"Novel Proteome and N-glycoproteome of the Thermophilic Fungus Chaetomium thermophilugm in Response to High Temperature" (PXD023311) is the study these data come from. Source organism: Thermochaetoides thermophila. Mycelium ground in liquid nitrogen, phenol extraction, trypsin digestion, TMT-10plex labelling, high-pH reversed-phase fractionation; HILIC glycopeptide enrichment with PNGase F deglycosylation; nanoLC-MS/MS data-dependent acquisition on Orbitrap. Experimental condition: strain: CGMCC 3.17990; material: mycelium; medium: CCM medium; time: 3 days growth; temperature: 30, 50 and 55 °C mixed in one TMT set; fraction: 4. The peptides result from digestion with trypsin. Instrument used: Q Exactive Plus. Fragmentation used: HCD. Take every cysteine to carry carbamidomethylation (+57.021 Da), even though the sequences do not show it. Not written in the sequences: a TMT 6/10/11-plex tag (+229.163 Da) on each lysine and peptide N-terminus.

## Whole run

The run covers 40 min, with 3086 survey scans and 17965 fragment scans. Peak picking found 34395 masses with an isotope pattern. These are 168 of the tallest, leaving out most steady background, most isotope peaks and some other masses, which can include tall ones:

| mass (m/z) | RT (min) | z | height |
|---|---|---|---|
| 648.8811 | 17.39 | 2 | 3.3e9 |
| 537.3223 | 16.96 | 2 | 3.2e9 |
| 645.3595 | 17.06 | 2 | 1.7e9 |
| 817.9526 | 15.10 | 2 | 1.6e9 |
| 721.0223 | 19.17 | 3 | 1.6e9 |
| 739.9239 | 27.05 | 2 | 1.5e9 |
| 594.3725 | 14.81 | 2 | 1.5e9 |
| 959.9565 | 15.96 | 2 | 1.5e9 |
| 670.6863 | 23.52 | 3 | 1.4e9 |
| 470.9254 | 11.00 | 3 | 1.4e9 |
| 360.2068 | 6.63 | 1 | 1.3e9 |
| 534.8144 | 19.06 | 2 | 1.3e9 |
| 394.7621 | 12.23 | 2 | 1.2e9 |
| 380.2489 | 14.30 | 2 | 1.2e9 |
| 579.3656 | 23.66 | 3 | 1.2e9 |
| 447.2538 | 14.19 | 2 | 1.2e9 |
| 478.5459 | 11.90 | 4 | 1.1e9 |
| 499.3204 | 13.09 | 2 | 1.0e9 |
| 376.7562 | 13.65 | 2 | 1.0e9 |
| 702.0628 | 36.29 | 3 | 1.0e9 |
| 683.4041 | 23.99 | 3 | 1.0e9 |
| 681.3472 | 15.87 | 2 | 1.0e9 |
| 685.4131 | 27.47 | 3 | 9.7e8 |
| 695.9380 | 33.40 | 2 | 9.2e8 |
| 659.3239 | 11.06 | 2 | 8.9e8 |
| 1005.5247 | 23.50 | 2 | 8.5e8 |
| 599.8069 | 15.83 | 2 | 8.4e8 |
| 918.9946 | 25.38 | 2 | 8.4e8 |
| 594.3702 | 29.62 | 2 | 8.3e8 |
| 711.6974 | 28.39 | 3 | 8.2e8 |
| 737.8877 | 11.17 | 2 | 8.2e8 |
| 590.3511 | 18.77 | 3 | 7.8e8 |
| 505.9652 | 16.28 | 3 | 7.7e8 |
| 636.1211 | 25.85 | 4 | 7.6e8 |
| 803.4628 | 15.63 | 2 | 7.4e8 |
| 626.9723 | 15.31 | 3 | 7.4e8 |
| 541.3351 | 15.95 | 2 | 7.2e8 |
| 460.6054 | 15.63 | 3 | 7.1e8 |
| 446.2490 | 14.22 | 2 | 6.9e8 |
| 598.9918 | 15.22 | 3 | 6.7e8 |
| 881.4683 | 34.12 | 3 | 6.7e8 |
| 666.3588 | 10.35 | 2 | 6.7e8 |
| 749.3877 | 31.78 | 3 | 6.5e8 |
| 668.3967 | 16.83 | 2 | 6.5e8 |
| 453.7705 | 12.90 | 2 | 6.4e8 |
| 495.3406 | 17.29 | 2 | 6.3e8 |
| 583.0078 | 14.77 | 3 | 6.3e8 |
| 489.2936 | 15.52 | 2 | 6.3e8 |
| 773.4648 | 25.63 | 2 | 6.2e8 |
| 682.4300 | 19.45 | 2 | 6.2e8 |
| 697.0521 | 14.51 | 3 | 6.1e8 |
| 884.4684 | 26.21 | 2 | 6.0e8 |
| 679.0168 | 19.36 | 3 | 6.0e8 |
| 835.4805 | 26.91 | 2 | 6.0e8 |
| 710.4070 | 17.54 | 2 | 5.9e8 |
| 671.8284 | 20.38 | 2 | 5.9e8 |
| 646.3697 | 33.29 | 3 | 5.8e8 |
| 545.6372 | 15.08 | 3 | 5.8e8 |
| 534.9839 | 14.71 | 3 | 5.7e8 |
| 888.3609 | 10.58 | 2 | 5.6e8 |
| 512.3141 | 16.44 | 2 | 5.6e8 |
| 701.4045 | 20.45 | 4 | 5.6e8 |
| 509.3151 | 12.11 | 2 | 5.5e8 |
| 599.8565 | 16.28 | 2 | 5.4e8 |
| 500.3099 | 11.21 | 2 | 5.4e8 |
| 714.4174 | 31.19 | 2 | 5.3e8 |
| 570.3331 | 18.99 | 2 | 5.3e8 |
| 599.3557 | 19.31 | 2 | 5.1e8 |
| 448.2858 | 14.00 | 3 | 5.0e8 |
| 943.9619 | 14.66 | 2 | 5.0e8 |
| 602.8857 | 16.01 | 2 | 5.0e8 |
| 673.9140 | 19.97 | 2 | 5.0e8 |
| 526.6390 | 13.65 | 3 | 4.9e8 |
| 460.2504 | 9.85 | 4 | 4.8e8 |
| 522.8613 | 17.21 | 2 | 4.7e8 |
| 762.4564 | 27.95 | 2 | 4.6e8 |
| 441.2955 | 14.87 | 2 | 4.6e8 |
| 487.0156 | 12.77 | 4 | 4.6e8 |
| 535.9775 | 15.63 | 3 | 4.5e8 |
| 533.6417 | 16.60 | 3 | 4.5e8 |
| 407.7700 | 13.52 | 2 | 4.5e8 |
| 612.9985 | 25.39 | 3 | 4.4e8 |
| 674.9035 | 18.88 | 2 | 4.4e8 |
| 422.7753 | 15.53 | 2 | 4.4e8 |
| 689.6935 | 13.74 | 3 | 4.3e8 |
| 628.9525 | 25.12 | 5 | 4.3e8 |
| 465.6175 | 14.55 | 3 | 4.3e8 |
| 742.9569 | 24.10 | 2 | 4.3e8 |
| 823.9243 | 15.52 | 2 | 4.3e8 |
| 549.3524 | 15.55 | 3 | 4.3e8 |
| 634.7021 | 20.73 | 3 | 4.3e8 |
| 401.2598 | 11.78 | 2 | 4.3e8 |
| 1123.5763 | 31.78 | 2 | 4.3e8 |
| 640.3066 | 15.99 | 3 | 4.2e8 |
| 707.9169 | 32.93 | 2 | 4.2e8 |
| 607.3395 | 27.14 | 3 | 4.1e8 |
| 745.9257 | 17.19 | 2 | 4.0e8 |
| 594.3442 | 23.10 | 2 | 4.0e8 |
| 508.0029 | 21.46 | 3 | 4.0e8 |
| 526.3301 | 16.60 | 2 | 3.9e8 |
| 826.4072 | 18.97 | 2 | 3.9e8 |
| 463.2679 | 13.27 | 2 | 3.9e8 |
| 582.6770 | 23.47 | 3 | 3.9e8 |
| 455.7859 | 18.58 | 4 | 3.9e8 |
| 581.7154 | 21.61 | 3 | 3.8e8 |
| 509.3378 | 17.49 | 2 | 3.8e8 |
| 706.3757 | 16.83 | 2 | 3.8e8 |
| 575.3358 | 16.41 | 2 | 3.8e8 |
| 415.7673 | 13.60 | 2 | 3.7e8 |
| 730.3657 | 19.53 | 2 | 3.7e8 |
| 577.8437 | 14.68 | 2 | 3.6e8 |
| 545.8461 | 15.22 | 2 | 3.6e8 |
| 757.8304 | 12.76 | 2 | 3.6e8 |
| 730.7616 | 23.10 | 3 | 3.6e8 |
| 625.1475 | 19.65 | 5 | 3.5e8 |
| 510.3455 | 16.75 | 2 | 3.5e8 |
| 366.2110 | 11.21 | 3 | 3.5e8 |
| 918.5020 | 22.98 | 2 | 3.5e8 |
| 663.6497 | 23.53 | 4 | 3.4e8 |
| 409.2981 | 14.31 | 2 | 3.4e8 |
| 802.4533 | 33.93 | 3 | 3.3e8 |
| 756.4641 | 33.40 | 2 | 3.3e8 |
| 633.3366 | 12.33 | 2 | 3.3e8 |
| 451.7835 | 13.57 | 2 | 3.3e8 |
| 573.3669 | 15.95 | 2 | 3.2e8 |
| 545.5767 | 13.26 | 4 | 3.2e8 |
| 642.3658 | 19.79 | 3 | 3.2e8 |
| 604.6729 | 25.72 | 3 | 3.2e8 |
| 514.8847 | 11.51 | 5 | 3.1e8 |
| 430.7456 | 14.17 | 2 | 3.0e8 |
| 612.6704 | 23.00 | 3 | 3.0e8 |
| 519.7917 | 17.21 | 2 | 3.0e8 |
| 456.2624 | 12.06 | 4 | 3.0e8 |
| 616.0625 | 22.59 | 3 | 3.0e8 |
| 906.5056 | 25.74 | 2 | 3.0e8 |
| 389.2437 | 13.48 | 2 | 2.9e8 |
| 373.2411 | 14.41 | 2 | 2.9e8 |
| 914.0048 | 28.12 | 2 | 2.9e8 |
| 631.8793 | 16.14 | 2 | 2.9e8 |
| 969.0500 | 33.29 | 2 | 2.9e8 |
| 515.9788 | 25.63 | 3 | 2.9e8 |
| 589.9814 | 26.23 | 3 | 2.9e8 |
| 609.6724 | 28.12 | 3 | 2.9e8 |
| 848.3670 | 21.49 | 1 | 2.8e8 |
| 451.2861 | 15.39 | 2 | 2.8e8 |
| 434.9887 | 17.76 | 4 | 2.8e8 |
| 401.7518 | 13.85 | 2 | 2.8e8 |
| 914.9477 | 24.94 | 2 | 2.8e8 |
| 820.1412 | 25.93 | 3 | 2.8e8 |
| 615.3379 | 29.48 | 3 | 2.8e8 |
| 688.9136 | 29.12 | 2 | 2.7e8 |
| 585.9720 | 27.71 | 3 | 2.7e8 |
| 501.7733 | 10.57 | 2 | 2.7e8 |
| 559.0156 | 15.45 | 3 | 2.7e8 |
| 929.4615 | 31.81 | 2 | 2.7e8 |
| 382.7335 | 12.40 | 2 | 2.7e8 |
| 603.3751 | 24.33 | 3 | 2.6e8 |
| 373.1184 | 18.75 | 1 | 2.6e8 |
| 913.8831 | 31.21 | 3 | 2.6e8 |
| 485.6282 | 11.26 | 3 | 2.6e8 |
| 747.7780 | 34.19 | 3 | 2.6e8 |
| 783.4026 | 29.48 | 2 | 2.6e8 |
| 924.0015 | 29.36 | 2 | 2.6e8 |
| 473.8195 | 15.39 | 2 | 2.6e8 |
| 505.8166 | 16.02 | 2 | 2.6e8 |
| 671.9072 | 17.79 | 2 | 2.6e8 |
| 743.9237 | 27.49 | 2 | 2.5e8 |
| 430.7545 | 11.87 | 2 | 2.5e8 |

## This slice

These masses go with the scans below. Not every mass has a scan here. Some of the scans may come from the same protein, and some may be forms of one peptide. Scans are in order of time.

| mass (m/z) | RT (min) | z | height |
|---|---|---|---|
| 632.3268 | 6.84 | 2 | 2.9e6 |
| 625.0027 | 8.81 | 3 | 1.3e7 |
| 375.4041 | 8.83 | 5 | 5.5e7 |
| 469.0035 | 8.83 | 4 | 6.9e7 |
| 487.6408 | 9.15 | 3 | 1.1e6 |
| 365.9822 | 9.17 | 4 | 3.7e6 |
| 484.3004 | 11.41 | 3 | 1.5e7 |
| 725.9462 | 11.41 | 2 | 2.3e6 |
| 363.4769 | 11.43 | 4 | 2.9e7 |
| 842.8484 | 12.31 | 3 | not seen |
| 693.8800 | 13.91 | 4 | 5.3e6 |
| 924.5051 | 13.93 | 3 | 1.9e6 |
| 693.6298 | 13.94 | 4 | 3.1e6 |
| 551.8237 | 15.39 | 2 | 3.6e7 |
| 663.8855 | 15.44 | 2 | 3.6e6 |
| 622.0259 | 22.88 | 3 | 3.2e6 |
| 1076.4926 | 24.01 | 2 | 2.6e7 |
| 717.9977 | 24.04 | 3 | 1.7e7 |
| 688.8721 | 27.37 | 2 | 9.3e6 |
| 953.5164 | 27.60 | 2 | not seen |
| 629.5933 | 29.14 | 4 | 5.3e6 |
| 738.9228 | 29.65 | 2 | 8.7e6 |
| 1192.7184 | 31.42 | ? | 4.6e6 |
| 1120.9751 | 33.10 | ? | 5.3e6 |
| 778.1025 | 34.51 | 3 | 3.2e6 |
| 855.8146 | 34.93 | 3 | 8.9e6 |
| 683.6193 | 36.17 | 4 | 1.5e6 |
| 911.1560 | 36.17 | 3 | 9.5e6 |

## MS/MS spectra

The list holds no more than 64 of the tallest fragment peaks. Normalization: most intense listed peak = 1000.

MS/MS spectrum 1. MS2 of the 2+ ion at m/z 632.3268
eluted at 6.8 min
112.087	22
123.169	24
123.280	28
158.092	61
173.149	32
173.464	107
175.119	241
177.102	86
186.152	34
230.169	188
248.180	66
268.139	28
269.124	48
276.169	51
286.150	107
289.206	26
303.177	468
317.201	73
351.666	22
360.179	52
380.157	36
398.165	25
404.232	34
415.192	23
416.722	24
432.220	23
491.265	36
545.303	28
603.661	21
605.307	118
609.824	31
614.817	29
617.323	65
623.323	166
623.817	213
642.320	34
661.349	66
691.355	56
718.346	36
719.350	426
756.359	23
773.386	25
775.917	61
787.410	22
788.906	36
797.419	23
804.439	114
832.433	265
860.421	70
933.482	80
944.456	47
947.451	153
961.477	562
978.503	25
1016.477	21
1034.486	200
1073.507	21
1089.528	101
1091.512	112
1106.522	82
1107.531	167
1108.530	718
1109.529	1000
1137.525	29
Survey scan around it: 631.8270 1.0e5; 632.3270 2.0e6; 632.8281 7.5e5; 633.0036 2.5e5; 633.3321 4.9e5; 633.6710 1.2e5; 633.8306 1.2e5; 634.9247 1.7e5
Best hit: SSSNNIEQR (almost certain, 99%)
Source protein: Reverse transcriptase domain-containing protein (CTHT_0008870, G0S062, Chaetomium thermophilum)
Peak annotations:
  112.087 immonium R-NH3
  158.092 y(1)-NH3
  175.119 y(1)
  230.169 whole tag
  286.150 y(2)-NH3
  289.206 a(1)
  303.177 y(2)
  317.201 b(1)
  404.232 b(2)
  415.192 y(3)-NH3
  432.220 y(3)
  491.265 b(3)
  545.303 y(4)
  605.307 b(4)
  623.323 p-H2O++
  623.817 p-NH3++
  642.320 y(5)-NH3
  691.355 a(5)
  719.350 b(5)
  756.359 y(6)-NH3
  773.386 y(6)
  804.439 a(6)
  832.433 b(6)
  860.421 y(7)
  933.482 a(7)
  944.456 b(7)-NH3
  947.451 y(8)
  961.477 b(7)
  1089.528 b(8)

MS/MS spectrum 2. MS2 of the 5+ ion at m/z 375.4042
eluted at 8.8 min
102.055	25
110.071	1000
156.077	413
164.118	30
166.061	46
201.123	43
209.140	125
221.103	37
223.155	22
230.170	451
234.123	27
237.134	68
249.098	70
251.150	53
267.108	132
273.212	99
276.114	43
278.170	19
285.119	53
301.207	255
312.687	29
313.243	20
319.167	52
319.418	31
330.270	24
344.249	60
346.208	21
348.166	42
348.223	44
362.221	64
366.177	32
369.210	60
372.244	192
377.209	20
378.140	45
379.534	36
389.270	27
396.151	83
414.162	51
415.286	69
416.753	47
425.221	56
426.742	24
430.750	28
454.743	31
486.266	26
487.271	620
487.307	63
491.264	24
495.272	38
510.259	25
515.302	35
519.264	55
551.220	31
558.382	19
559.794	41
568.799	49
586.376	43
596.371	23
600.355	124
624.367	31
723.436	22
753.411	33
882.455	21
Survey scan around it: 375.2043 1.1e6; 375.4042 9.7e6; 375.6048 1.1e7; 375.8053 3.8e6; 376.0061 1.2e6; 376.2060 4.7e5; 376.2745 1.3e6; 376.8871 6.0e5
Best hit: AADLHVEKHEEH (almost certain, 99%)
Source protein: Uncharacterized protein (CTHT_0002640, G0RZE1, Chaetomium thermophilum)
Peak annotations:
  102.055 immonium E
  110.071 immonium H
  156.077 y(1)
  209.140 int. HV-CO
  223.155 int. LH-CO
  230.170 whole tag
  237.134 int. HV
  251.150 int. LH
  267.108 y(2)-H2O
  273.212 a(1)
  276.114 y(4)++
  285.119 y(2)
  301.207 b(1)
  344.249 a(2)
  366.177 int. DLH
  369.210 b(5)++
  372.244 b(2)
  379.534 y(7)+++
  396.151 y(3)-H2O
  414.162 y(3)
  425.221 y(8)+++
  454.743 y(5)++
  487.271 b(3)
  487.307 int. EK
  510.259 y(6)-H2O++
  519.264 y(6)++
  551.220 y(4)
  559.794 y(7)-H2O++
  568.799 y(7)++
  586.376 int. VEK
  600.355 b(4)
  624.367 int. EKH
  723.436 int. HVEK
  753.411 int. EKHE

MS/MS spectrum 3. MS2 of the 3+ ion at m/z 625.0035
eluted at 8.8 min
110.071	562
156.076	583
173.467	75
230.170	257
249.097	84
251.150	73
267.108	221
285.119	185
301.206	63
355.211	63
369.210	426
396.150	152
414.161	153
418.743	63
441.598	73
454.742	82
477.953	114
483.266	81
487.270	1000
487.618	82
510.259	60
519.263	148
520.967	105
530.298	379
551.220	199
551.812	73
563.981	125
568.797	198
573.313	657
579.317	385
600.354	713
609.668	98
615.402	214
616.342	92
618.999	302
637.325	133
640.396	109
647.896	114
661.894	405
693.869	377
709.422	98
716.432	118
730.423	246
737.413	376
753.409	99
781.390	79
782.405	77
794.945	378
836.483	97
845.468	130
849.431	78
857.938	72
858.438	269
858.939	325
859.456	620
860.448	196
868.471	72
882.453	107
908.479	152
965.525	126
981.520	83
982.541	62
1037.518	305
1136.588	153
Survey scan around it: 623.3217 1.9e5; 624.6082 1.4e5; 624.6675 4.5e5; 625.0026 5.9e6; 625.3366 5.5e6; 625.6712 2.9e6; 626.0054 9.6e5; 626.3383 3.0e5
Same neutral mass as scan 2, in a different charge state and at about the same time. Shared peaks include scan 2's b(5)++, y(1), y(2), y(3), y(4), y(5)++, y(6)++ and y(7)++.
Best hit: AADLHVEKHEEH (almost certain, 99%)
Source protein: Uncharacterized protein (CTHT_0002640, G0RZE1, Chaetomium thermophilum)
Peak annotations:
  110.071 immonium H
  156.076 y(1)
  230.170 whole tag
  251.150 int. LH
  267.108 y(2)-H2O
  285.119 y(2)
  301.206 b(1)
  369.210 b(5)++
  396.150 y(3)-H2O
  414.161 y(3)
  418.743 b(6)++
  454.742 y(5)++
  483.266 b(7)++
  487.270 b(3)
  510.259 y(6)-H2O++
  519.263 y(6)++
  551.220 y(4)
  568.797 y(7)++
  600.354 b(4)
  618.999 p-H2O+++
  637.325 y(8)++
  661.894 b(8)++
  693.869 y(9)++
  709.422 a(5)
  730.423 b(9)++
  737.413 b(5)
  753.409 int. EKHE
  794.945 b(10)++
  836.483 b(6)
  908.479 y(5)
  965.525 b(7)
  1037.518 y(6)
  1136.588 y(7)

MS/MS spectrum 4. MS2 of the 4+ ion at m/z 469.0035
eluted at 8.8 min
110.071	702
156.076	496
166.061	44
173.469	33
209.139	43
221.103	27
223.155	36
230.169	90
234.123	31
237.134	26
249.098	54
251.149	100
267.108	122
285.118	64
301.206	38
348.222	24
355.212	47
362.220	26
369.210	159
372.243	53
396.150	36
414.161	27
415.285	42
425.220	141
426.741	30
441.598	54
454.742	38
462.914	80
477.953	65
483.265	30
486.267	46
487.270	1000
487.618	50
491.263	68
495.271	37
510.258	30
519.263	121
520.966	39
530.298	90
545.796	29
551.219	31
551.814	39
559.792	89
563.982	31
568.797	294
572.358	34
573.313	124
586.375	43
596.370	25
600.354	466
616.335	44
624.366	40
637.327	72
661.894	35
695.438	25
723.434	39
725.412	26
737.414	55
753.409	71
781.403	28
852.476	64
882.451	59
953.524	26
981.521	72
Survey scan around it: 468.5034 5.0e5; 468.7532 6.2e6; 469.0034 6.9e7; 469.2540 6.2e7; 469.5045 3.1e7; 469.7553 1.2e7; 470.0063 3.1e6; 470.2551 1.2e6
The same neutral mass as scan 2, in a different charge state and at about the same time. The peaks in common include that scan's y(1), y(2), y(3), y(4), y(5)++, y(6)++, y(7)++ and y(8)+++.
Best hit: AADLHVEKHEEH (almost certain, 99%)
Source protein: Uncharacterized protein (CTHT_0002640, G0RZE1, Chaetomium thermophilum)
Peak annotations:
  110.071 immonium H
  156.076 y(1)
  209.139 int. HV-CO
  223.155 int. LH-CO
  230.169 whole tag
  237.134 int. HV
  251.149 int. LH
  267.108 y(2)-H2O
  285.118 y(2)
  301.206 b(1)
  369.210 b(5)++
  372.243 b(2)
  396.150 y(3)-H2O
  414.161 y(3)
  425.220 y(8)+++
  441.598 b(8)+++
  454.742 y(5)++
  462.914 y(9)+++
  483.265 b(7)++
  487.270 b(3)
  510.258 y(6)-H2O++
  519.263 y(6)++
  530.298 b(10)+++
  551.219 y(4)
  559.792 y(7)-H2O++
  568.797 y(7)++
  572.358 a(4)
  573.313 b(11)+++
  586.375 int. VEK
  600.354 b(4)
  624.366 int. EKH
  637.327 y(8)++
  661.894 b(8)++
  723.434 int. HVEK
  737.414 b(5)
  753.409 int. EKHE

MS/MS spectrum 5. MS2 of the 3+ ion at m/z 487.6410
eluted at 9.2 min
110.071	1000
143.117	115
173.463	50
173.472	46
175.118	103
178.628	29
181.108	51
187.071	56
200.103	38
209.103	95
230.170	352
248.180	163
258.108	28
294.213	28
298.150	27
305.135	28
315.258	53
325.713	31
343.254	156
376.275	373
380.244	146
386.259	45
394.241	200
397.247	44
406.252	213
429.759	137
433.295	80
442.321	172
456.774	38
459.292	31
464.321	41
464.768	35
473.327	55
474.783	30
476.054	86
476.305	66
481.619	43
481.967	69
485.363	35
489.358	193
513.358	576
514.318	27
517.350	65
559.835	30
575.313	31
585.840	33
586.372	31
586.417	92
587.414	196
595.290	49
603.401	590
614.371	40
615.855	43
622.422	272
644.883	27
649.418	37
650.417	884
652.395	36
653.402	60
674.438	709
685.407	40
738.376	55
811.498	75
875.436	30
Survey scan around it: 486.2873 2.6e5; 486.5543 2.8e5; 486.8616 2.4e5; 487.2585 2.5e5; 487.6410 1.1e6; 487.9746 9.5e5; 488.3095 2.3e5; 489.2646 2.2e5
Best hit: IVAHHANIK (almost certain, 99%)
Source protein: Ubiquitin-activating enzyme-like protein (CTHT_0001750, G0RZ54, Chaetomium thermophilum)
Peak annotations:
  110.071 immonium H
  181.108 int. AH-CO
  209.103 int. AH
  230.170 whole tag
  315.258 a(1)
  325.713 b(4)++
  343.254 b(1)
  376.275 y(1)
  394.241 b(5)++
  406.252 y(5)++
  429.759 b(6)++
  442.321 b(2)
  474.783 y(6)++
  481.967 p-NH3+++
  485.363 a(3)
  489.358 y(2)
  513.358 b(3)
  559.835 y(8)++
  586.372 y(3)-NH3
  603.401 y(3)
  622.422 a(4)
  650.417 b(4)
  674.438 y(4)
  811.498 y(5)

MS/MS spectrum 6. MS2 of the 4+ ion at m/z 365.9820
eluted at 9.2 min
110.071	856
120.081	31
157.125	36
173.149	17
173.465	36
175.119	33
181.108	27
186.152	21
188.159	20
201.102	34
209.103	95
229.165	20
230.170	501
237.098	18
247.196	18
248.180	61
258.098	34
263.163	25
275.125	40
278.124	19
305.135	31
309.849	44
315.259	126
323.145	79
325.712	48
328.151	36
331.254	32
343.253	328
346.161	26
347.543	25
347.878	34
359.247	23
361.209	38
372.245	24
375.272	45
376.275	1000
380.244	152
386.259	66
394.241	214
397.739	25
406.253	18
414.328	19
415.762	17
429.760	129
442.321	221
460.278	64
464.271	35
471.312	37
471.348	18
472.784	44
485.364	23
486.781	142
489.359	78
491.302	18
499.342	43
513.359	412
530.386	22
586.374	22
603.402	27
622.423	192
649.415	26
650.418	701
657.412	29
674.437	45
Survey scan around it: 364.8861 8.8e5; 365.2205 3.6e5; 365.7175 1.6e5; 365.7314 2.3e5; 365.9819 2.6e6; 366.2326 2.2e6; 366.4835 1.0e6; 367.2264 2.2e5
The same neutral mass as scan 5, in a different charge state and at about the same time. The peaks in common include scan 5's b(4)++, b(5)++, b(6)++, y(1), y(2), y(3), y(4) and y(5)++.
Best hit: IVAHHANIK (almost certain, 99%)
Source protein: Ubiquitin-activating enzyme-like protein (CTHT_0001750, G0RZ54, Chaetomium thermophilum)
Peak annotations:
  110.071 immonium H
  181.108 int. AH-CO
  209.103 int. AH
  230.170 whole tag
  263.163 b(5)+++
  275.125 int. HH
  315.259 a(1)
  323.145 int. HAN
  325.712 b(4)++
  343.253 b(1)
  346.161 int. AHH
  359.247 y(1)-NH3
  376.275 y(1)
  394.241 b(5)++
  397.739 y(5)-NH3++
  406.253 y(5)++
  414.328 a(2)
  429.760 b(6)++
  442.321 b(2)
  471.348 y(2)-H2O
  485.364 a(3)
  486.781 b(7)++
  489.359 y(2)
  513.359 b(3)
  586.374 y(3)-NH3
  603.402 y(3)
  622.423 a(4)
  650.418 b(4)
  657.412 y(4)-NH3
  674.437 y(4)

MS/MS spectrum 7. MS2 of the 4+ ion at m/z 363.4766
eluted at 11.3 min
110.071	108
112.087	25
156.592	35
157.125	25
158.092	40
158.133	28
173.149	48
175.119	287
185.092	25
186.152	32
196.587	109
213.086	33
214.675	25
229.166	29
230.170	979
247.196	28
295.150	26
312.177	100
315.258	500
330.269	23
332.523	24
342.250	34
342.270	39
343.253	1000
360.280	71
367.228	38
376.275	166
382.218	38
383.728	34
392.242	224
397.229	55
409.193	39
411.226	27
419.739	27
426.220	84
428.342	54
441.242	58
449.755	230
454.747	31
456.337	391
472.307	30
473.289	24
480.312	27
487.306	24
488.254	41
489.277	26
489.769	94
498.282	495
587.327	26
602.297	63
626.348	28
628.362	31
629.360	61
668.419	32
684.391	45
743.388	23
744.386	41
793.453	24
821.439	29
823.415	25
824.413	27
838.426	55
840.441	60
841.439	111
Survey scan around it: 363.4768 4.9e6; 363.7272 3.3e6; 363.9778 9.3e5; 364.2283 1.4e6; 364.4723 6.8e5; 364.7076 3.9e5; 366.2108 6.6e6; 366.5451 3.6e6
Best hit: IIPDKNHR (almost certain, 99%)
Source protein: Putative polyadenylated RNA protein (CTHT_0071140, G0SFK3, Chaetomium thermophilum)
Peak annotations:
  110.071 immonium H
  112.087 immonium R-NH3
  156.592 y(2)++
  158.092 y(1)-NH3
  175.119 y(1)
  185.092 int. PD-CO
  213.086 int. PD
  230.170 whole tag
  295.150 y(2)-NH3
  312.177 y(2)
  315.258 a(1)
  332.523 y(6)+++
  343.253 b(1)
  383.728 y(4)-NH3++
  392.242 y(4)++
  409.193 y(3)-NH3
  426.220 y(3)
  428.342 a(2)
  441.242 y(5)-NH3++
  449.755 y(5)++
  456.337 b(2)
  472.307 int. KN
  473.289 int. DK
  489.277 y(6)-H2O++
  489.769 y(6)-NH3++
  498.282 y(6)++
  668.419 b(4)
  684.391 int. PDKN
  821.439 int. PDKNH

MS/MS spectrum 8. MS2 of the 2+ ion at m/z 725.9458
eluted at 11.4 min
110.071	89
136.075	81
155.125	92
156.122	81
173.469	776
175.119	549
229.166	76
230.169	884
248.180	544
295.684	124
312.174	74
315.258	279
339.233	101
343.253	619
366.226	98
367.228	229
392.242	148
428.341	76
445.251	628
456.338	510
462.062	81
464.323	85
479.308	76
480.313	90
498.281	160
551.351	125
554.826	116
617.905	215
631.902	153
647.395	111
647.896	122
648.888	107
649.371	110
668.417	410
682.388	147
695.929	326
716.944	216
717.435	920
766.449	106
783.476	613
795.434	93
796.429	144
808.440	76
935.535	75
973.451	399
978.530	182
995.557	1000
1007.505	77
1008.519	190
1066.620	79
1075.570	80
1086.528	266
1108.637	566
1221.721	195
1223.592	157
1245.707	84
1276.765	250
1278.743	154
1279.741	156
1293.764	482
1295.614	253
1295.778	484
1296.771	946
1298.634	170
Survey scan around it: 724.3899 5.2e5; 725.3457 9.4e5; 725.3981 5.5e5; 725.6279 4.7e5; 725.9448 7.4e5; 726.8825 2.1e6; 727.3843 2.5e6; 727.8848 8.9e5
The same neutral mass as scan 7, at another charge and at about the same time. Recurring here: that scan's b(1), b(2), b(4), y(1), y(2), y(4)++ and y(6)++.
Best hit: IIPDKNHR (highly likely, 90%)
Source protein: Putative polyadenylated RNA protein (CTHT_0071140, G0SFK3, Chaetomium thermophilum)
Peak annotations:
  110.071 immonium H
  175.119 y(1)
  230.169 whole tag
  312.174 y(2)
  315.258 a(1)
  343.253 b(1)
  392.242 y(4)++
  428.341 a(2)
  456.338 b(2)
  498.281 y(6)++
  554.826 y(7)++
  668.417 b(4)
  716.944 p-H2O++
  717.435 p-NH3++
  766.449 y(4)-NH3
  783.476 y(4)
  978.530 y(6)-NH3
  995.557 y(6)
  1108.637 y(7)
  1276.765 b(7)
Probable co-eluting peptide: HIAMNPDGVNR, charge 2, m/z 726.88; its peaks: y(4) 445.251, b(2) 480.313, b(3) 551.351, b(4) 682.388, b(5) 796.429, y(9) 973.451, y(10) 1086.528

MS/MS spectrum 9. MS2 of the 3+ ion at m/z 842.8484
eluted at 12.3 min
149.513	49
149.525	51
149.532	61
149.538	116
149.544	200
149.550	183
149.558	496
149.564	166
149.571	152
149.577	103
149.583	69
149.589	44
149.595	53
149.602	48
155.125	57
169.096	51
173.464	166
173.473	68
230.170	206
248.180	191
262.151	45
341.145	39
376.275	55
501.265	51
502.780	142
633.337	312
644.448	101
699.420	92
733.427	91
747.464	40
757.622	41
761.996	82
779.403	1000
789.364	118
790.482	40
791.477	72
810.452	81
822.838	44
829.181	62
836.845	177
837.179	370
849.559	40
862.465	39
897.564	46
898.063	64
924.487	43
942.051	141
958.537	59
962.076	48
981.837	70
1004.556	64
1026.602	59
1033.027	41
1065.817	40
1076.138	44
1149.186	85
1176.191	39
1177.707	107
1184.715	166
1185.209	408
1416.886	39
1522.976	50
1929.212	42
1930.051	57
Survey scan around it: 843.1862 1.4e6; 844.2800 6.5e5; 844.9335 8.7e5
Best hit: GKPPVKIDRDEEVK (about even, 50%)
Source protein: acetyl-CoA C-acetyltransferase (CTHT_0054890, G0SBV1, Chaetomium thermophilum), if the peptide is right
Peak annotations:
  230.170 whole tag
  376.275 y(1)
  502.780 y(6)++
  644.448 b(2)
  733.427 y(4)
  761.996 b(8)++
  836.845 p-H2O+++
  837.179 p-NH3+++
  897.564 b(10)++
  898.063 b(10)++ iso1
  942.051 y(12)++
  962.076 b(11)++
  1004.556 y(6)
  1026.602 b(12)++
  1076.138 b(13)++
  1522.976 b(8)

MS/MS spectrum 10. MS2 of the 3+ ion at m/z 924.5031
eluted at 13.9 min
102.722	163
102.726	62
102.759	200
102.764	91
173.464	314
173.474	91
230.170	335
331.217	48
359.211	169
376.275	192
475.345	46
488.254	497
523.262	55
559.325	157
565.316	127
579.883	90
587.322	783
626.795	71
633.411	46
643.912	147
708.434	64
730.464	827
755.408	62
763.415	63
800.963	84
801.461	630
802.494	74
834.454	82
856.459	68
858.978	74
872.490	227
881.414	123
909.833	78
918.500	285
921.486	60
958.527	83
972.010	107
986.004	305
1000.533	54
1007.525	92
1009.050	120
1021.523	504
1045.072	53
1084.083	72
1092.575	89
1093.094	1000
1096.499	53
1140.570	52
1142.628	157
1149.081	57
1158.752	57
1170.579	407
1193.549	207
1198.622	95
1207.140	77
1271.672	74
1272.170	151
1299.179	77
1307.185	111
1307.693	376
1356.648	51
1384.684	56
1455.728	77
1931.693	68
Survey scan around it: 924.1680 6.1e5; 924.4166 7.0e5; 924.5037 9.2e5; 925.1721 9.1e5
Best hit: EEVPATAQDGEEQKAPGTVK (almost certain, 99%)
Source protein: Ribosome maturation protein SDO1 (CTHT_0026450, G0S6J6, Chaetomium thermophilum)
Peak annotations:
  230.170 whole tag
  331.217 a(1)
  359.211 b(1)
  376.275 y(1)
  475.345 y(2)
  488.254 b(2)
  559.325 a(3)
  579.883 y(7)++
  587.322 b(3)
  633.411 y(4)
  643.912 y(8)++
  708.434 y(9)++
  730.464 y(5)
  755.408 b(5)
  801.461 y(11)++
  856.459 b(6)
  858.978 y(12)++
  918.500 p-H2O+++
  958.527 y(14)++
  986.004 b(14)++
  1000.533 y(15)-NH3++
  1009.050 y(15)++
  1021.523 b(15)++
  1084.083 y(17)-H2O++
  1093.094 y(17)++
  1140.570 b(18)-NH3++
  1142.628 y(18)++
  1149.081 b(18)++
  1158.752 y(7)
  1170.579 b(9)
  1198.622 b(19)++
  1207.140 y(19)++
  1356.648 b(11)

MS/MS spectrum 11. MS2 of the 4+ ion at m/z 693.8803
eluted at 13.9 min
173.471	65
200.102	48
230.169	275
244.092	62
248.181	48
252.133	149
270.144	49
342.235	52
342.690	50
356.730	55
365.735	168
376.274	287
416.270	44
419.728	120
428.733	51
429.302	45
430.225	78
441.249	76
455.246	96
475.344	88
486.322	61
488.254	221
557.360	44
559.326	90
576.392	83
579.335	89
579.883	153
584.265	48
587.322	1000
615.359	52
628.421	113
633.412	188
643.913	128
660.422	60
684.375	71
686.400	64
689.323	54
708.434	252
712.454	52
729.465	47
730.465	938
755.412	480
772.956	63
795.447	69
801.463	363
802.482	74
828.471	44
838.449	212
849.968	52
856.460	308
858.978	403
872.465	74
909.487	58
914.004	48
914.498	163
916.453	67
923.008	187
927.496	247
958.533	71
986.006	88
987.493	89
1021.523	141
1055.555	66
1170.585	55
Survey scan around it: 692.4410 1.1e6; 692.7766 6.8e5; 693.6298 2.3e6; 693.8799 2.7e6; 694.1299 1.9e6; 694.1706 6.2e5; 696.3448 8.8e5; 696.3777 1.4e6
Best hit: EEVPATAQDGEEQKAPGTVK at M+1 (almost certain, 99%)
Source protein: Ribosome maturation protein SDO1 (CTHT_0026450, G0S6J6, Chaetomium thermophilum)
Peak annotations:
  200.102 int. AQ
  230.169 whole tag
  244.092 int. QD
  252.133 int. PAT-H2O
  270.144 int. PAT
  356.730 y(5)-H2O++
  365.735 y(5)++
  376.274 y(1)
  429.302 int. KA
  475.344 y(2)
  486.322 int. QK
  488.254 b(2)
  557.360 int. QKA
  559.326 a(3)
  576.392 y(3)
  579.883 y(7)++
  584.265 int. PATAQD
  587.322 b(3)
  633.412 y(4)
  643.913 y(8)++
  684.375 b(4)
  686.400 int. EQKA
  708.434 y(9)++
  712.454 y(5)-H2O
  730.465 y(5)
  755.412 b(5)
  772.956 y(10)++
  801.463 y(11)++
  838.449 b(6)-H2O
  849.968 y(12)-H2O++
  856.460 b(6)
  858.978 y(12)++
  909.487 b(7)-H2O
  914.004 y(13)-H2O++
  914.498 y(13)-NH3++
  923.008 y(13)++
  927.496 b(7)
  958.533 y(14)++
  986.006 b(14)++
  1021.523 b(15)++
  1055.555 b(8)
  1170.585 b(9)

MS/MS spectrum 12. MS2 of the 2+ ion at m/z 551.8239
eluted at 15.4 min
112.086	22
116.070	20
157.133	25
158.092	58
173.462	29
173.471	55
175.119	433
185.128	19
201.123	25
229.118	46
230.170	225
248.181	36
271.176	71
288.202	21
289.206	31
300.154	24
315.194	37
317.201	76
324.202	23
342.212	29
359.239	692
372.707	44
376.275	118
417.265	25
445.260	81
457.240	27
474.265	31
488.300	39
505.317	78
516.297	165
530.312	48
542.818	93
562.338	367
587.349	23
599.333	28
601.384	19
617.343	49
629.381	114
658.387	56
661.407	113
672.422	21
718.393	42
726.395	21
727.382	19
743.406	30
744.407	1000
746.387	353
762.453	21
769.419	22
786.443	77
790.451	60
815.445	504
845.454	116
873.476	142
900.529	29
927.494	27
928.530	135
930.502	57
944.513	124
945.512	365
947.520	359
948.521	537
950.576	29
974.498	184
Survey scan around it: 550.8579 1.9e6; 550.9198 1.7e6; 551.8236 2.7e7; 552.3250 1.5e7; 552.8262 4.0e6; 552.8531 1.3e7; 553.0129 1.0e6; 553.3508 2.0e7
Best hit: SQALDAIR (almost certain, 99%)
Source protein: Ribosome maturation protein SDO1 (CTHT_0026450, G0S6J6, Chaetomium thermophilum)
Peak annotations:
  112.086 immonium R-NH3
  157.133 int. AL-CO
  158.092 y(1)-NH3
  175.119 y(1)
  185.128 int. AL
  201.123 int. LD-CO
  229.118 int. LD
  230.170 whole tag
  271.176 y(2)-NH3
  288.202 y(2)
  289.206 a(1)
  300.154 int. ALD
  317.201 b(1)
  342.212 y(3)-NH3
  359.239 y(3)
  417.265 a(2)
  445.260 b(2)
  457.240 y(4)-NH3
  474.265 y(4)
  488.300 a(3)
  516.297 b(3)
  542.818 p-H2O++
  587.349 y(5)
  601.384 a(4)
  629.381 b(4)
  658.387 y(6)
  726.395 b(5)-H2O
  727.382 b(5)-NH3
  744.407 b(5)
  769.419 y(7)-NH3
  786.443 y(7)
  815.445 b(6)
  900.529 a(7)
  928.530 b(7)

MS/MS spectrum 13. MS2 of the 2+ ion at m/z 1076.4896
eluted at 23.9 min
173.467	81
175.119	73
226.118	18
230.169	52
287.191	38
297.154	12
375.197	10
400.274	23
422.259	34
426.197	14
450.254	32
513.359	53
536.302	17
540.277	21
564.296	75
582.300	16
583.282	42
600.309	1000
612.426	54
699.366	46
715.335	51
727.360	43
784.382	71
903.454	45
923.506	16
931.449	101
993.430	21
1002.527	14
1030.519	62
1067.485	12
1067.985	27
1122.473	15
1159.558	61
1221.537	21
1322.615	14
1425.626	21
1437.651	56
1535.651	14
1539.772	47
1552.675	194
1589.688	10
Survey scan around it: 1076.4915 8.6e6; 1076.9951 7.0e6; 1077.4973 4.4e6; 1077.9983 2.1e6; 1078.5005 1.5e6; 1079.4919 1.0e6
Best hit: GYNYGFVEYDDPGAAER (almost certain, 99%)
Source protein: Putative polyadenylated RNA protein (CTHT_0071140, G0SFK3, Chaetomium thermophilum)
Peak annotations:
  175.119 y(1)
  226.118 int. PGA
  230.169 whole tag
  287.191 b(1)
  297.154 int. PGAA
  375.197 y(3)
  422.259 a(2)
  426.197 int. PGAAE
  450.254 b(2)
  536.302 a(3)
  564.296 b(3)
  582.300 y(6)-H2O
  583.282 y(6)-NH3
  600.309 y(6)
  699.366 a(4)
  715.335 y(7)
  727.360 b(4)
  784.382 b(5)
  903.454 a(6)
  931.449 b(6)
  993.430 y(9)
  1002.527 a(7)
  1030.519 b(7)
  1067.485 p-H2O++
  1067.985 p-NH3++
  1122.473 y(10)
  1159.558 b(8)
  1221.537 y(11)
  1322.615 b(9)
  1425.626 y(13)
  1437.651 b(10)
  1535.651 b(11)-NH3
  1552.675 b(11)

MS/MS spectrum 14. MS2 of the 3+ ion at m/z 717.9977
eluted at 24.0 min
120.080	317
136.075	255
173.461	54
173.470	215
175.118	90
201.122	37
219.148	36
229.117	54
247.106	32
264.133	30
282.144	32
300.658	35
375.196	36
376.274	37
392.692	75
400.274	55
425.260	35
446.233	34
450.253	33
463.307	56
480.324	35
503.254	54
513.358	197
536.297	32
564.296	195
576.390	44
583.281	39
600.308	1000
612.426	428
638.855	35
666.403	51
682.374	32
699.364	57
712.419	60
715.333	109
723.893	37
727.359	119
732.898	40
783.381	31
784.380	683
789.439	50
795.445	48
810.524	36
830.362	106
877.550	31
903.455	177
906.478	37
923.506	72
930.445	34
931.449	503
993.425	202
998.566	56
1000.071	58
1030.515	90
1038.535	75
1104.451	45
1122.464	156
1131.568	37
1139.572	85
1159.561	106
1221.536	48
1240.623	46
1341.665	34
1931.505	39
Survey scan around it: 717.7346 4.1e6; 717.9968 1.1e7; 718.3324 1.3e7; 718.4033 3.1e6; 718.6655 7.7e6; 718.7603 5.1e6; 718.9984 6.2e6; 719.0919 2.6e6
Same neutral mass as scan 13, in a different charge state and at about the same time. The peaks in common include scan 13's b(8), y(1), y(3), y(6), y(7), y(9), y(10) and y(11).
Best hit: GYNYGFVEYDDPGAAER (almost certain, 99%)
Source protein: Putative polyadenylated RNA protein (CTHT_0071140, G0SFK3, Chaetomium thermophilum)
Peak annotations:
  120.080 immonium F
  136.075 immonium Y
  175.118 y(1)
  201.122 int. VE-CO
  229.117 int. VE
  300.658 y(6)++
  375.196 y(3)
  446.233 y(4)
  450.253 b(2)
  503.254 y(5)
  536.297 a(3)
  564.296 b(3)
  583.281 y(6)-NH3
  600.308 y(6)
  699.364 a(4)
  715.333 y(7)
  727.359 b(4)
  784.380 b(5)
  830.362 y(8)
  903.455 a(6)
  931.449 b(6)
  993.425 y(9)
  1030.515 b(7)
  1104.451 y(10)-H2O
  1122.464 y(10)
  1131.568 a(8)
  1159.561 b(8)
  1221.536 y(11)
Probable co-eluting peptide: GLLVPTTTTDQELQHLR, charge 3, m/z 717.74; its peaks: b(2) 400.274, y(3) 425.260, b(3) 513.358, b(4) 612.426, y(5) 666.403, y(6) 795.445, b(6) 810.524, y(7) 923.506, y(8) 1038.535, y(9) 1139.572, y(10) 1240.623, y(11) 1341.665

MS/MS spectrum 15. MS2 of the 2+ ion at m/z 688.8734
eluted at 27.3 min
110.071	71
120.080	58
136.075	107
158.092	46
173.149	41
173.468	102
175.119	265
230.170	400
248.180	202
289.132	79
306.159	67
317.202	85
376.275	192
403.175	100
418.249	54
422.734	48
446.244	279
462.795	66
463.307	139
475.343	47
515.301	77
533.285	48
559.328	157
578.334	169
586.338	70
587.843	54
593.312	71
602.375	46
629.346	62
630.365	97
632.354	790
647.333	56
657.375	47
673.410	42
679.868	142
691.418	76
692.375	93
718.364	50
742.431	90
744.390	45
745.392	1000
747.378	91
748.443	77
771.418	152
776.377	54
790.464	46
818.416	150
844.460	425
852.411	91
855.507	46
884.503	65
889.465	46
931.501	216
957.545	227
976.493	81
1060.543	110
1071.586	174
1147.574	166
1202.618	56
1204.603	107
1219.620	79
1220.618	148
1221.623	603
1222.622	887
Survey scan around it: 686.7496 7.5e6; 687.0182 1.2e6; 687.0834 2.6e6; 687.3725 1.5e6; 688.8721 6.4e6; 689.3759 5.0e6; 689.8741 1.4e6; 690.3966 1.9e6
Best hit: SEIADVLNMR (almost certain, 99%)
Source protein: Reverse transcriptase domain-containing protein (CTHT_0008870, G0S062, Chaetomium thermophilum)
Peak annotations:
  158.092 y(1)-NH3
  175.119 y(1)
  230.170 whole tag
  289.132 y(2)-NH3
  306.159 y(2)
  317.202 b(1)
  403.175 y(3)-NH3
  418.249 a(2)
  446.244 b(2)
  533.285 y(4)
  559.328 b(3)
  630.365 b(4)
  632.354 y(5)
  679.868 p-H2O++
  745.392 b(5)
  747.378 y(6)
  818.416 y(7)
  844.460 b(6)
  931.501 y(8)
  957.545 b(7)
  1060.543 y(9)
  1071.586 b(8)
  1202.618 b(9)

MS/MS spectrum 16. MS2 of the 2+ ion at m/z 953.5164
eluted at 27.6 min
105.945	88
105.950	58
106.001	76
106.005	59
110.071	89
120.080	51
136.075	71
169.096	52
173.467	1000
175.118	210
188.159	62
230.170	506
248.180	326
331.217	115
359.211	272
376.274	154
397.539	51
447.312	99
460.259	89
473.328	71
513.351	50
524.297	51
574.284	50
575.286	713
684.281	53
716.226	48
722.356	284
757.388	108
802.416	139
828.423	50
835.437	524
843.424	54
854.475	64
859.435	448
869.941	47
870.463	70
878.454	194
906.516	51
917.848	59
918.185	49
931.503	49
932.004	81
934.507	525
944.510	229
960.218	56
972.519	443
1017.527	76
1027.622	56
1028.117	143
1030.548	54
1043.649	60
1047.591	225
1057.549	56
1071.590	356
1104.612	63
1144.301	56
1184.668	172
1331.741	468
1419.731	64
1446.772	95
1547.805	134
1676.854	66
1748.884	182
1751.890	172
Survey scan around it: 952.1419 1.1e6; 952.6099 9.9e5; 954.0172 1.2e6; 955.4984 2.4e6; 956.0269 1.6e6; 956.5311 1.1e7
Best hit: ETDFLVIGGGSGGLGAAR (almost certain, 99%)
Source protein: Glutathione reductase (CTHT_0001910, G0RZ70, Chaetomium thermophilum)
Peak annotations:
  120.080 immonium F
  175.118 y(1)
  230.170 whole tag
  331.217 a(1)
  359.211 b(1)
  460.259 b(2)
  575.286 b(3)
  722.356 b(4)
  802.416 y(10)
  835.437 b(5)
  859.435 y(11)
  906.516 a(6)
  934.507 b(6)
  944.510 p-H2O++
  972.519 y(12)
  1047.591 b(7)
  1071.590 y(13)
  1104.612 b(8)
  1184.668 y(14)
  1331.741 y(15)
  1419.731 b(13)
  1446.772 y(16)
  1547.805 y(17)

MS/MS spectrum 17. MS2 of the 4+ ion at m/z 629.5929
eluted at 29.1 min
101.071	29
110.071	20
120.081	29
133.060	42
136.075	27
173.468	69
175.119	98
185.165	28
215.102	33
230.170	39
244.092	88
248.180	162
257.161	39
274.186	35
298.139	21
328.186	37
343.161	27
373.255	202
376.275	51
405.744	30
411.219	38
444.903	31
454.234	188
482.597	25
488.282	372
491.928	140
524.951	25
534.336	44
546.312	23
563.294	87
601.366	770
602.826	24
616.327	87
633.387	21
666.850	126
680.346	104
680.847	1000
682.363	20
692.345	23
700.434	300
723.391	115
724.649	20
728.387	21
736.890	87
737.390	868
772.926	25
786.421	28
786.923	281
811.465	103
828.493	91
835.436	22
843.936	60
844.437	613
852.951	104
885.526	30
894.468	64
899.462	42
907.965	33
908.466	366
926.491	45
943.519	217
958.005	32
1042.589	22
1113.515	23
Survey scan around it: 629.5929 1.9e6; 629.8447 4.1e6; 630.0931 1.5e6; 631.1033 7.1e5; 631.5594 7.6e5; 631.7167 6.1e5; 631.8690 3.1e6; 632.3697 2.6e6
Best hit: unknown

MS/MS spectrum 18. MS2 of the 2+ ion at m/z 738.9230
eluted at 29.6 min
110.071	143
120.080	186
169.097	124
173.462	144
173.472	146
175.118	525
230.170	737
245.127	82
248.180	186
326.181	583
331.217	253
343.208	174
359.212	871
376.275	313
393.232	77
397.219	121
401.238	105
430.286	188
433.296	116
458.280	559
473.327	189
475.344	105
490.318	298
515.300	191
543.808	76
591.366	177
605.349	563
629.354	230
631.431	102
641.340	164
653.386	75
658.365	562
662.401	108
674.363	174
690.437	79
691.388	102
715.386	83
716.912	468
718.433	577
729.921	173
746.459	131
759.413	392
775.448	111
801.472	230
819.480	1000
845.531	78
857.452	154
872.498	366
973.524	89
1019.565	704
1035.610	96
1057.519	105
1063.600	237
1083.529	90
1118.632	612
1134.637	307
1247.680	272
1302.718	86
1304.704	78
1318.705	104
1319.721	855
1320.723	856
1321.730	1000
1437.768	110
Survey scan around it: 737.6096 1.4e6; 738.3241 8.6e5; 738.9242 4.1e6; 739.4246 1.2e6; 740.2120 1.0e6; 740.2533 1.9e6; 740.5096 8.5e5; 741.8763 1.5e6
Best hit: EVFLTPFAPAR (almost certain, 99%)
Source protein: Ubiquitin-activating enzyme-like protein (CTHT_0001750, G0RZ54, Chaetomium thermophilum)
Peak annotations:
  120.080 immonium F
  169.097 int. AP
  175.118 y(1)
  230.170 whole tag
  245.127 int. PF
  326.181 y(3)-NH3
  331.217 a(1)
  343.208 y(3)
  359.212 b(1)
  397.219 y(4)-NH3
  430.286 a(2)
  458.280 b(2)
  605.349 b(3)
  641.340 y(6)-NH3
  658.365 y(6)
  690.437 a(4)
  718.433 b(4)
  729.921 p-H2O++
  759.413 y(7)
  801.472 b(5)-H2O
  819.480 b(5)
  872.498 y(8)
  1019.565 y(9)
  1035.610 a(7)
  1063.600 b(7)
  1118.632 y(10)
  1134.637 b(8)
  1302.718 b(10)

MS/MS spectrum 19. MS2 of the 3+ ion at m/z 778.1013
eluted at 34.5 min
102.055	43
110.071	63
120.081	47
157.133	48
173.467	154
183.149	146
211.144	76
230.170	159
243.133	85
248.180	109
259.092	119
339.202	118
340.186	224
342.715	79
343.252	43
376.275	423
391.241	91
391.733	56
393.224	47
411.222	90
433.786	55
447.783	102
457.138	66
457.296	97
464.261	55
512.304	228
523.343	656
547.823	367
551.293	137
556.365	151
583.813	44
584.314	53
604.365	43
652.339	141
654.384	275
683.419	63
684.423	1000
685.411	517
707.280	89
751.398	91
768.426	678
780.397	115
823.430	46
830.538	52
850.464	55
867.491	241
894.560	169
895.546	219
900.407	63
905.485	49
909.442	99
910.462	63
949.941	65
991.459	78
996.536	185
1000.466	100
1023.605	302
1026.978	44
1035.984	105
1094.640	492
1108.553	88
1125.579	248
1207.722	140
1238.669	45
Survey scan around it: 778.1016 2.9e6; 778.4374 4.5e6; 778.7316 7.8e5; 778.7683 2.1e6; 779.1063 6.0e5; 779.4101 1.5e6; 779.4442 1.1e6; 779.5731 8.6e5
Best hit: LNVQPIQ[Deamidated]AIEEVNMFK (almost certain, 98%)
Source protein: Nascent polypeptide-associated complex subunit beta (CTHT_0014390, G0S1Q0, Chaetomium thermophilum)
Peak annotations:
  102.055 immonium E
  120.081 immonium F
  183.149 int. PI-CO
  211.144 int. PI
  230.170 whole tag
  243.133 int. IQ[Deamidated]
  259.092 int. EE
  339.202 int. QPI
  340.186 int. PIQ[Deamidated]
  343.252 b(1)
  376.275 y(1)
  411.222 int. PIQ[Deamidated]A
  457.296 b(2)
  523.343 y(2)
  556.365 b(3)
  654.384 y(3)
  684.423 b(4)
  751.398 y(4)-NH3
  768.426 y(4)
  850.464 y(5)-NH3
  867.491 y(5)
  894.560 b(6)
  996.536 y(6)
  1023.605 b(7)
  1094.640 b(8)
  1108.553 y(7)-NH3
  1125.579 y(7)
  1207.722 b(9)
  1238.669 y(8)

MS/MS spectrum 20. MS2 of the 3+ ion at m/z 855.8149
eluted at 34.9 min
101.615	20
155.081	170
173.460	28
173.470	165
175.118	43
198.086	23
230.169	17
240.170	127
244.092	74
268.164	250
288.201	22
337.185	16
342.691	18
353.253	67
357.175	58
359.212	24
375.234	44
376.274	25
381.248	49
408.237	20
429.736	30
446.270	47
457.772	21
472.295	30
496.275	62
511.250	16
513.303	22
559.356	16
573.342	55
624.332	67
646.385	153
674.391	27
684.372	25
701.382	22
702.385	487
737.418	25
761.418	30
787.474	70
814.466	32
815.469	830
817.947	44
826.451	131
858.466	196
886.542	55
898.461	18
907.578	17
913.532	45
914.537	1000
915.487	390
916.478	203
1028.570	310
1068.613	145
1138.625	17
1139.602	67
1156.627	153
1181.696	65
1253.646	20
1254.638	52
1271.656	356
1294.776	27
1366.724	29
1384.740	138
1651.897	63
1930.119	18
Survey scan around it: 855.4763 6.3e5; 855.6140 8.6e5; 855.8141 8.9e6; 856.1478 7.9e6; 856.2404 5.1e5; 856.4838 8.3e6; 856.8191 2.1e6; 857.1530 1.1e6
Best hit: ELTELVPGILN[Deamidated]QLGPDSLASLR (almost certain, 99%)
Source protein: Nascent polypeptide-associated complex subunit beta (CTHT_0014390, G0S1Q0, Chaetomium thermophilum)
Peak annotations:
  155.081 int. PG
  175.118 y(1)
  230.169 whole tag
  244.092 int. N[Deamidated]Q
  268.164 int. PGI
  288.201 y(2)
  357.175 int. LN[Deamidated]Q
  359.212 b(1)
  375.234 y(3)
  381.248 int. PGIL
  429.736 y(8)++
  446.270 y(4)
  472.295 b(2)
  496.275 int. PGILN[Deamidated]
  559.356 y(5)
  573.342 b(3)
  624.332 int. PGILN[Deamidated]Q
  646.385 y(6)
  674.391 a(4)
  684.372 b(4)-H2O
  702.385 b(4)
  761.418 y(7)
  787.474 a(5)
  815.469 b(5)
  817.947 y(16)-NH3++
  826.451 y(16)++
  858.466 y(8)
  886.542 a(6)
  898.461 y(9)-NH3
  914.537 b(6)
  915.487 y(9)
  1028.570 y(10)
  1068.613 b(8)
  1138.625 y(11)-H2O
  1139.602 y(11)-NH3
  1156.627 y(11)
  1181.696 b(9)
  1253.646 y(12)-H2O
  1254.638 y(12)-NH3
  1271.656 y(12)
  1294.776 b(10)
  1366.724 y(13)-H2O
  1384.740 y(13)
  1651.897 y(16)

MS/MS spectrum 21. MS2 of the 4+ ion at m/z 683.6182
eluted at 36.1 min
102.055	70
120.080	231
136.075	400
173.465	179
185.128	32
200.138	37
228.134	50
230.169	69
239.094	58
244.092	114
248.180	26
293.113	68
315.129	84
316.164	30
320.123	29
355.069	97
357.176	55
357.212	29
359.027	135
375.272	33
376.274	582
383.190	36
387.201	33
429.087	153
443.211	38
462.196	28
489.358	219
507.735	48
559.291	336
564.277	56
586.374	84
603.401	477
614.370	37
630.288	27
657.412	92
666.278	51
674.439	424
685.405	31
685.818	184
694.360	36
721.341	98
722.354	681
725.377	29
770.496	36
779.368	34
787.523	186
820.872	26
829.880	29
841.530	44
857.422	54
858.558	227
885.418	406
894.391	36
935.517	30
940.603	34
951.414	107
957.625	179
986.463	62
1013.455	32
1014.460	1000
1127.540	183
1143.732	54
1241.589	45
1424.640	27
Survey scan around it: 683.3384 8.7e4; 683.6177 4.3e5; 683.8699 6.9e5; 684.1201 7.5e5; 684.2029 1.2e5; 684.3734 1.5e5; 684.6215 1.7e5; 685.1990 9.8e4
Best hit: DVDYYEINEAFSVVALANIK (almost certain, 99%)
Source protein: acetyl-CoA C-acetyltransferase (CTHT_0054890, G0SBV1, Chaetomium thermophilum)
Peak annotations:
  102.055 immonium E
  120.080 immonium F
  136.075 immonium Y
  185.128 int. AL
  200.138 int. IN-CO
  228.134 int. IN
  230.169 whole tag
  244.092 int. NE
  293.113 int. YE
  315.129 int. NEA
  357.176 int. EIN
  357.212 int. SVVA
  376.274 y(1)
  462.196 int. NEAF
  489.358 y(2)
  559.291 b(3)
  586.374 y(3)-NH3
  603.401 y(3)
  657.412 y(4)-NH3
  674.439 y(4)
  694.360 a(4)
  722.354 b(4)
  770.496 y(5)-NH3
  787.523 y(5)
  841.530 y(6)-NH3
  857.422 a(5)
  858.558 y(6)
  885.418 b(5)
  940.603 y(7)-NH3
  957.625 y(7)
  986.463 a(6)
  1014.460 b(6)
  1127.540 b(7)
  1143.732 y(9)
  1241.589 b(8)
  1424.640 b(10)-NH3

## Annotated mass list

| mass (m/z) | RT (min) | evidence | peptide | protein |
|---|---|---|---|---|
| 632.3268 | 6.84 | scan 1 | SSSNNIEQR | Reverse transcriptase domain-containing protein (G0S062) |
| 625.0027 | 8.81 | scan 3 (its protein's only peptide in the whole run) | AADLHVEKHEEH | Uncharacterized protein (G0RZE1) (rests on one peptide) |
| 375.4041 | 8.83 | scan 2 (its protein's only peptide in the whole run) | AADLHVEKHEEH | Uncharacterized protein (G0RZE1) (rests on one peptide) |
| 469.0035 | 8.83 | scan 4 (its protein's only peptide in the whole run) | AADLHVEKHEEH | Uncharacterized protein (G0RZE1) (rests on one peptide) |
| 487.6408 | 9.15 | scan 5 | IVAHHANIK | Ubiquitin-activating enzyme-like protein (G0RZ54) |
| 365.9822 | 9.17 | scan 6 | IVAHHANIK | Ubiquitin-activating enzyme-like protein (G0RZ54) |
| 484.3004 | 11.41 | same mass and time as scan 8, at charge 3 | IIPDKNHR | Putative polyadenylated RNA protein (G0SFK3) |
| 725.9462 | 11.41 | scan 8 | IIPDKNHR | Putative polyadenylated RNA protein (G0SFK3) |
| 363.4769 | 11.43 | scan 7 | IIPDKNHR | Putative polyadenylated RNA protein (G0SFK3) |
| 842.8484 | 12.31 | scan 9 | GKPPVKIDRDEEVK (only a guess) | acetyl-CoA C-acetyltransferase (G0SBV1), if the peptide is right |
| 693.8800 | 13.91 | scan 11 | EEVPATAQDGEEQKAPGTVK at M+1 | Ribosome maturation protein SDO1 (G0S6J6) |
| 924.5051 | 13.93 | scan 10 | EEVPATAQDGEEQKAPGTVK | Ribosome maturation protein SDO1 (G0S6J6) |
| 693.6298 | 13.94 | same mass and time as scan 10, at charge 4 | EEVPATAQDGEEQKAPGTVK | Ribosome maturation protein SDO1 (G0S6J6) |
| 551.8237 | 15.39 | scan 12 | SQALDAIR | Ribosome maturation protein SDO1 (G0S6J6) |
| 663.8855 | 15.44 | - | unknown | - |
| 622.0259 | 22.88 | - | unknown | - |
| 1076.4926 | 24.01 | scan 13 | GYNYGFVEYDDPGAAER | Putative polyadenylated RNA protein (G0SFK3) |
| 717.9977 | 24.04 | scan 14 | GYNYGFVEYDDPGAAER | Putative polyadenylated RNA protein (G0SFK3) |
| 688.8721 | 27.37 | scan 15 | SEIADVLNMR | Reverse transcriptase domain-containing protein (G0S062) |
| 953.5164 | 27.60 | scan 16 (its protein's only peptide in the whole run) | ETDFLVIGGGSGGLGAAR | Glutathione reductase (G0RZ70) (rests on one peptide) |
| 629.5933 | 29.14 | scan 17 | unknown | - |
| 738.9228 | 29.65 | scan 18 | EVFLTPFAPAR | Ubiquitin-activating enzyme-like protein (G0RZ54) |
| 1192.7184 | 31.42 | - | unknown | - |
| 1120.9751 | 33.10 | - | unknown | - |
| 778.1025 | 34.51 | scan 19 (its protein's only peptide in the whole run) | LNVQPIQ[Deamidated]AIEEVNMFK | Nascent polypeptide-associated complex subunit beta (G0S1Q0) (rests on one peptide) |
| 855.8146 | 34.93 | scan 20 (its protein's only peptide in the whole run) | ELTELVPGILN[Deamidated]QLGPDSLASLR | Nascent polypeptide-associated complex subunit beta (G0S1Q0) (rests on one peptide) |
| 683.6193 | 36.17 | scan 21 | DVDYYEINEAFSVVALANIK | acetyl-CoA C-acetyltransferase (G0SBV1) |
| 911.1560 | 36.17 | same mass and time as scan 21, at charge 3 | DVDYYEINEAFSVVALANIK | acetyl-CoA C-acetyltransferase (G0SBV1) |

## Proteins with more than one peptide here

- Scans 1 and 15: 2 peptides of Reverse transcriptase domain-containing protein (CTHT_0008870, G0S062, Chaetomium thermophilum). These scans cover residues 251-260 and 352-360 of its 914 residues.
- Scans 5, 6 and 18: 2 peptides of Ubiquitin-activating enzyme-like protein (CTHT_0001750, G0RZ54, Chaetomium thermophilum). These scans cover residues 112-120 and 431-441 of its 662 residues.
- Scans 7, 8, 13 and 14: 2 peptides of Putative polyadenylated RNA protein (CTHT_0071140, G0SFK3, Chaetomium thermophilum). These scans cover residues 124-148 of its 485 residues.
- Scans 10, 11 and 12: 2 peptides of Ribosome maturation protein SDO1 (CTHT_0026450, G0S6J6, Chaetomium thermophilum). These scans cover residues 200-207 and 272-291 of its 350 residues.
- Scans 19 and 20: 2 peptides of Nascent polypeptide-associated complex subunit beta (CTHT_0014390, G0S1Q0, Chaetomium thermophilum). These scans cover residues 86-101 and 133-154 of its 215 residues.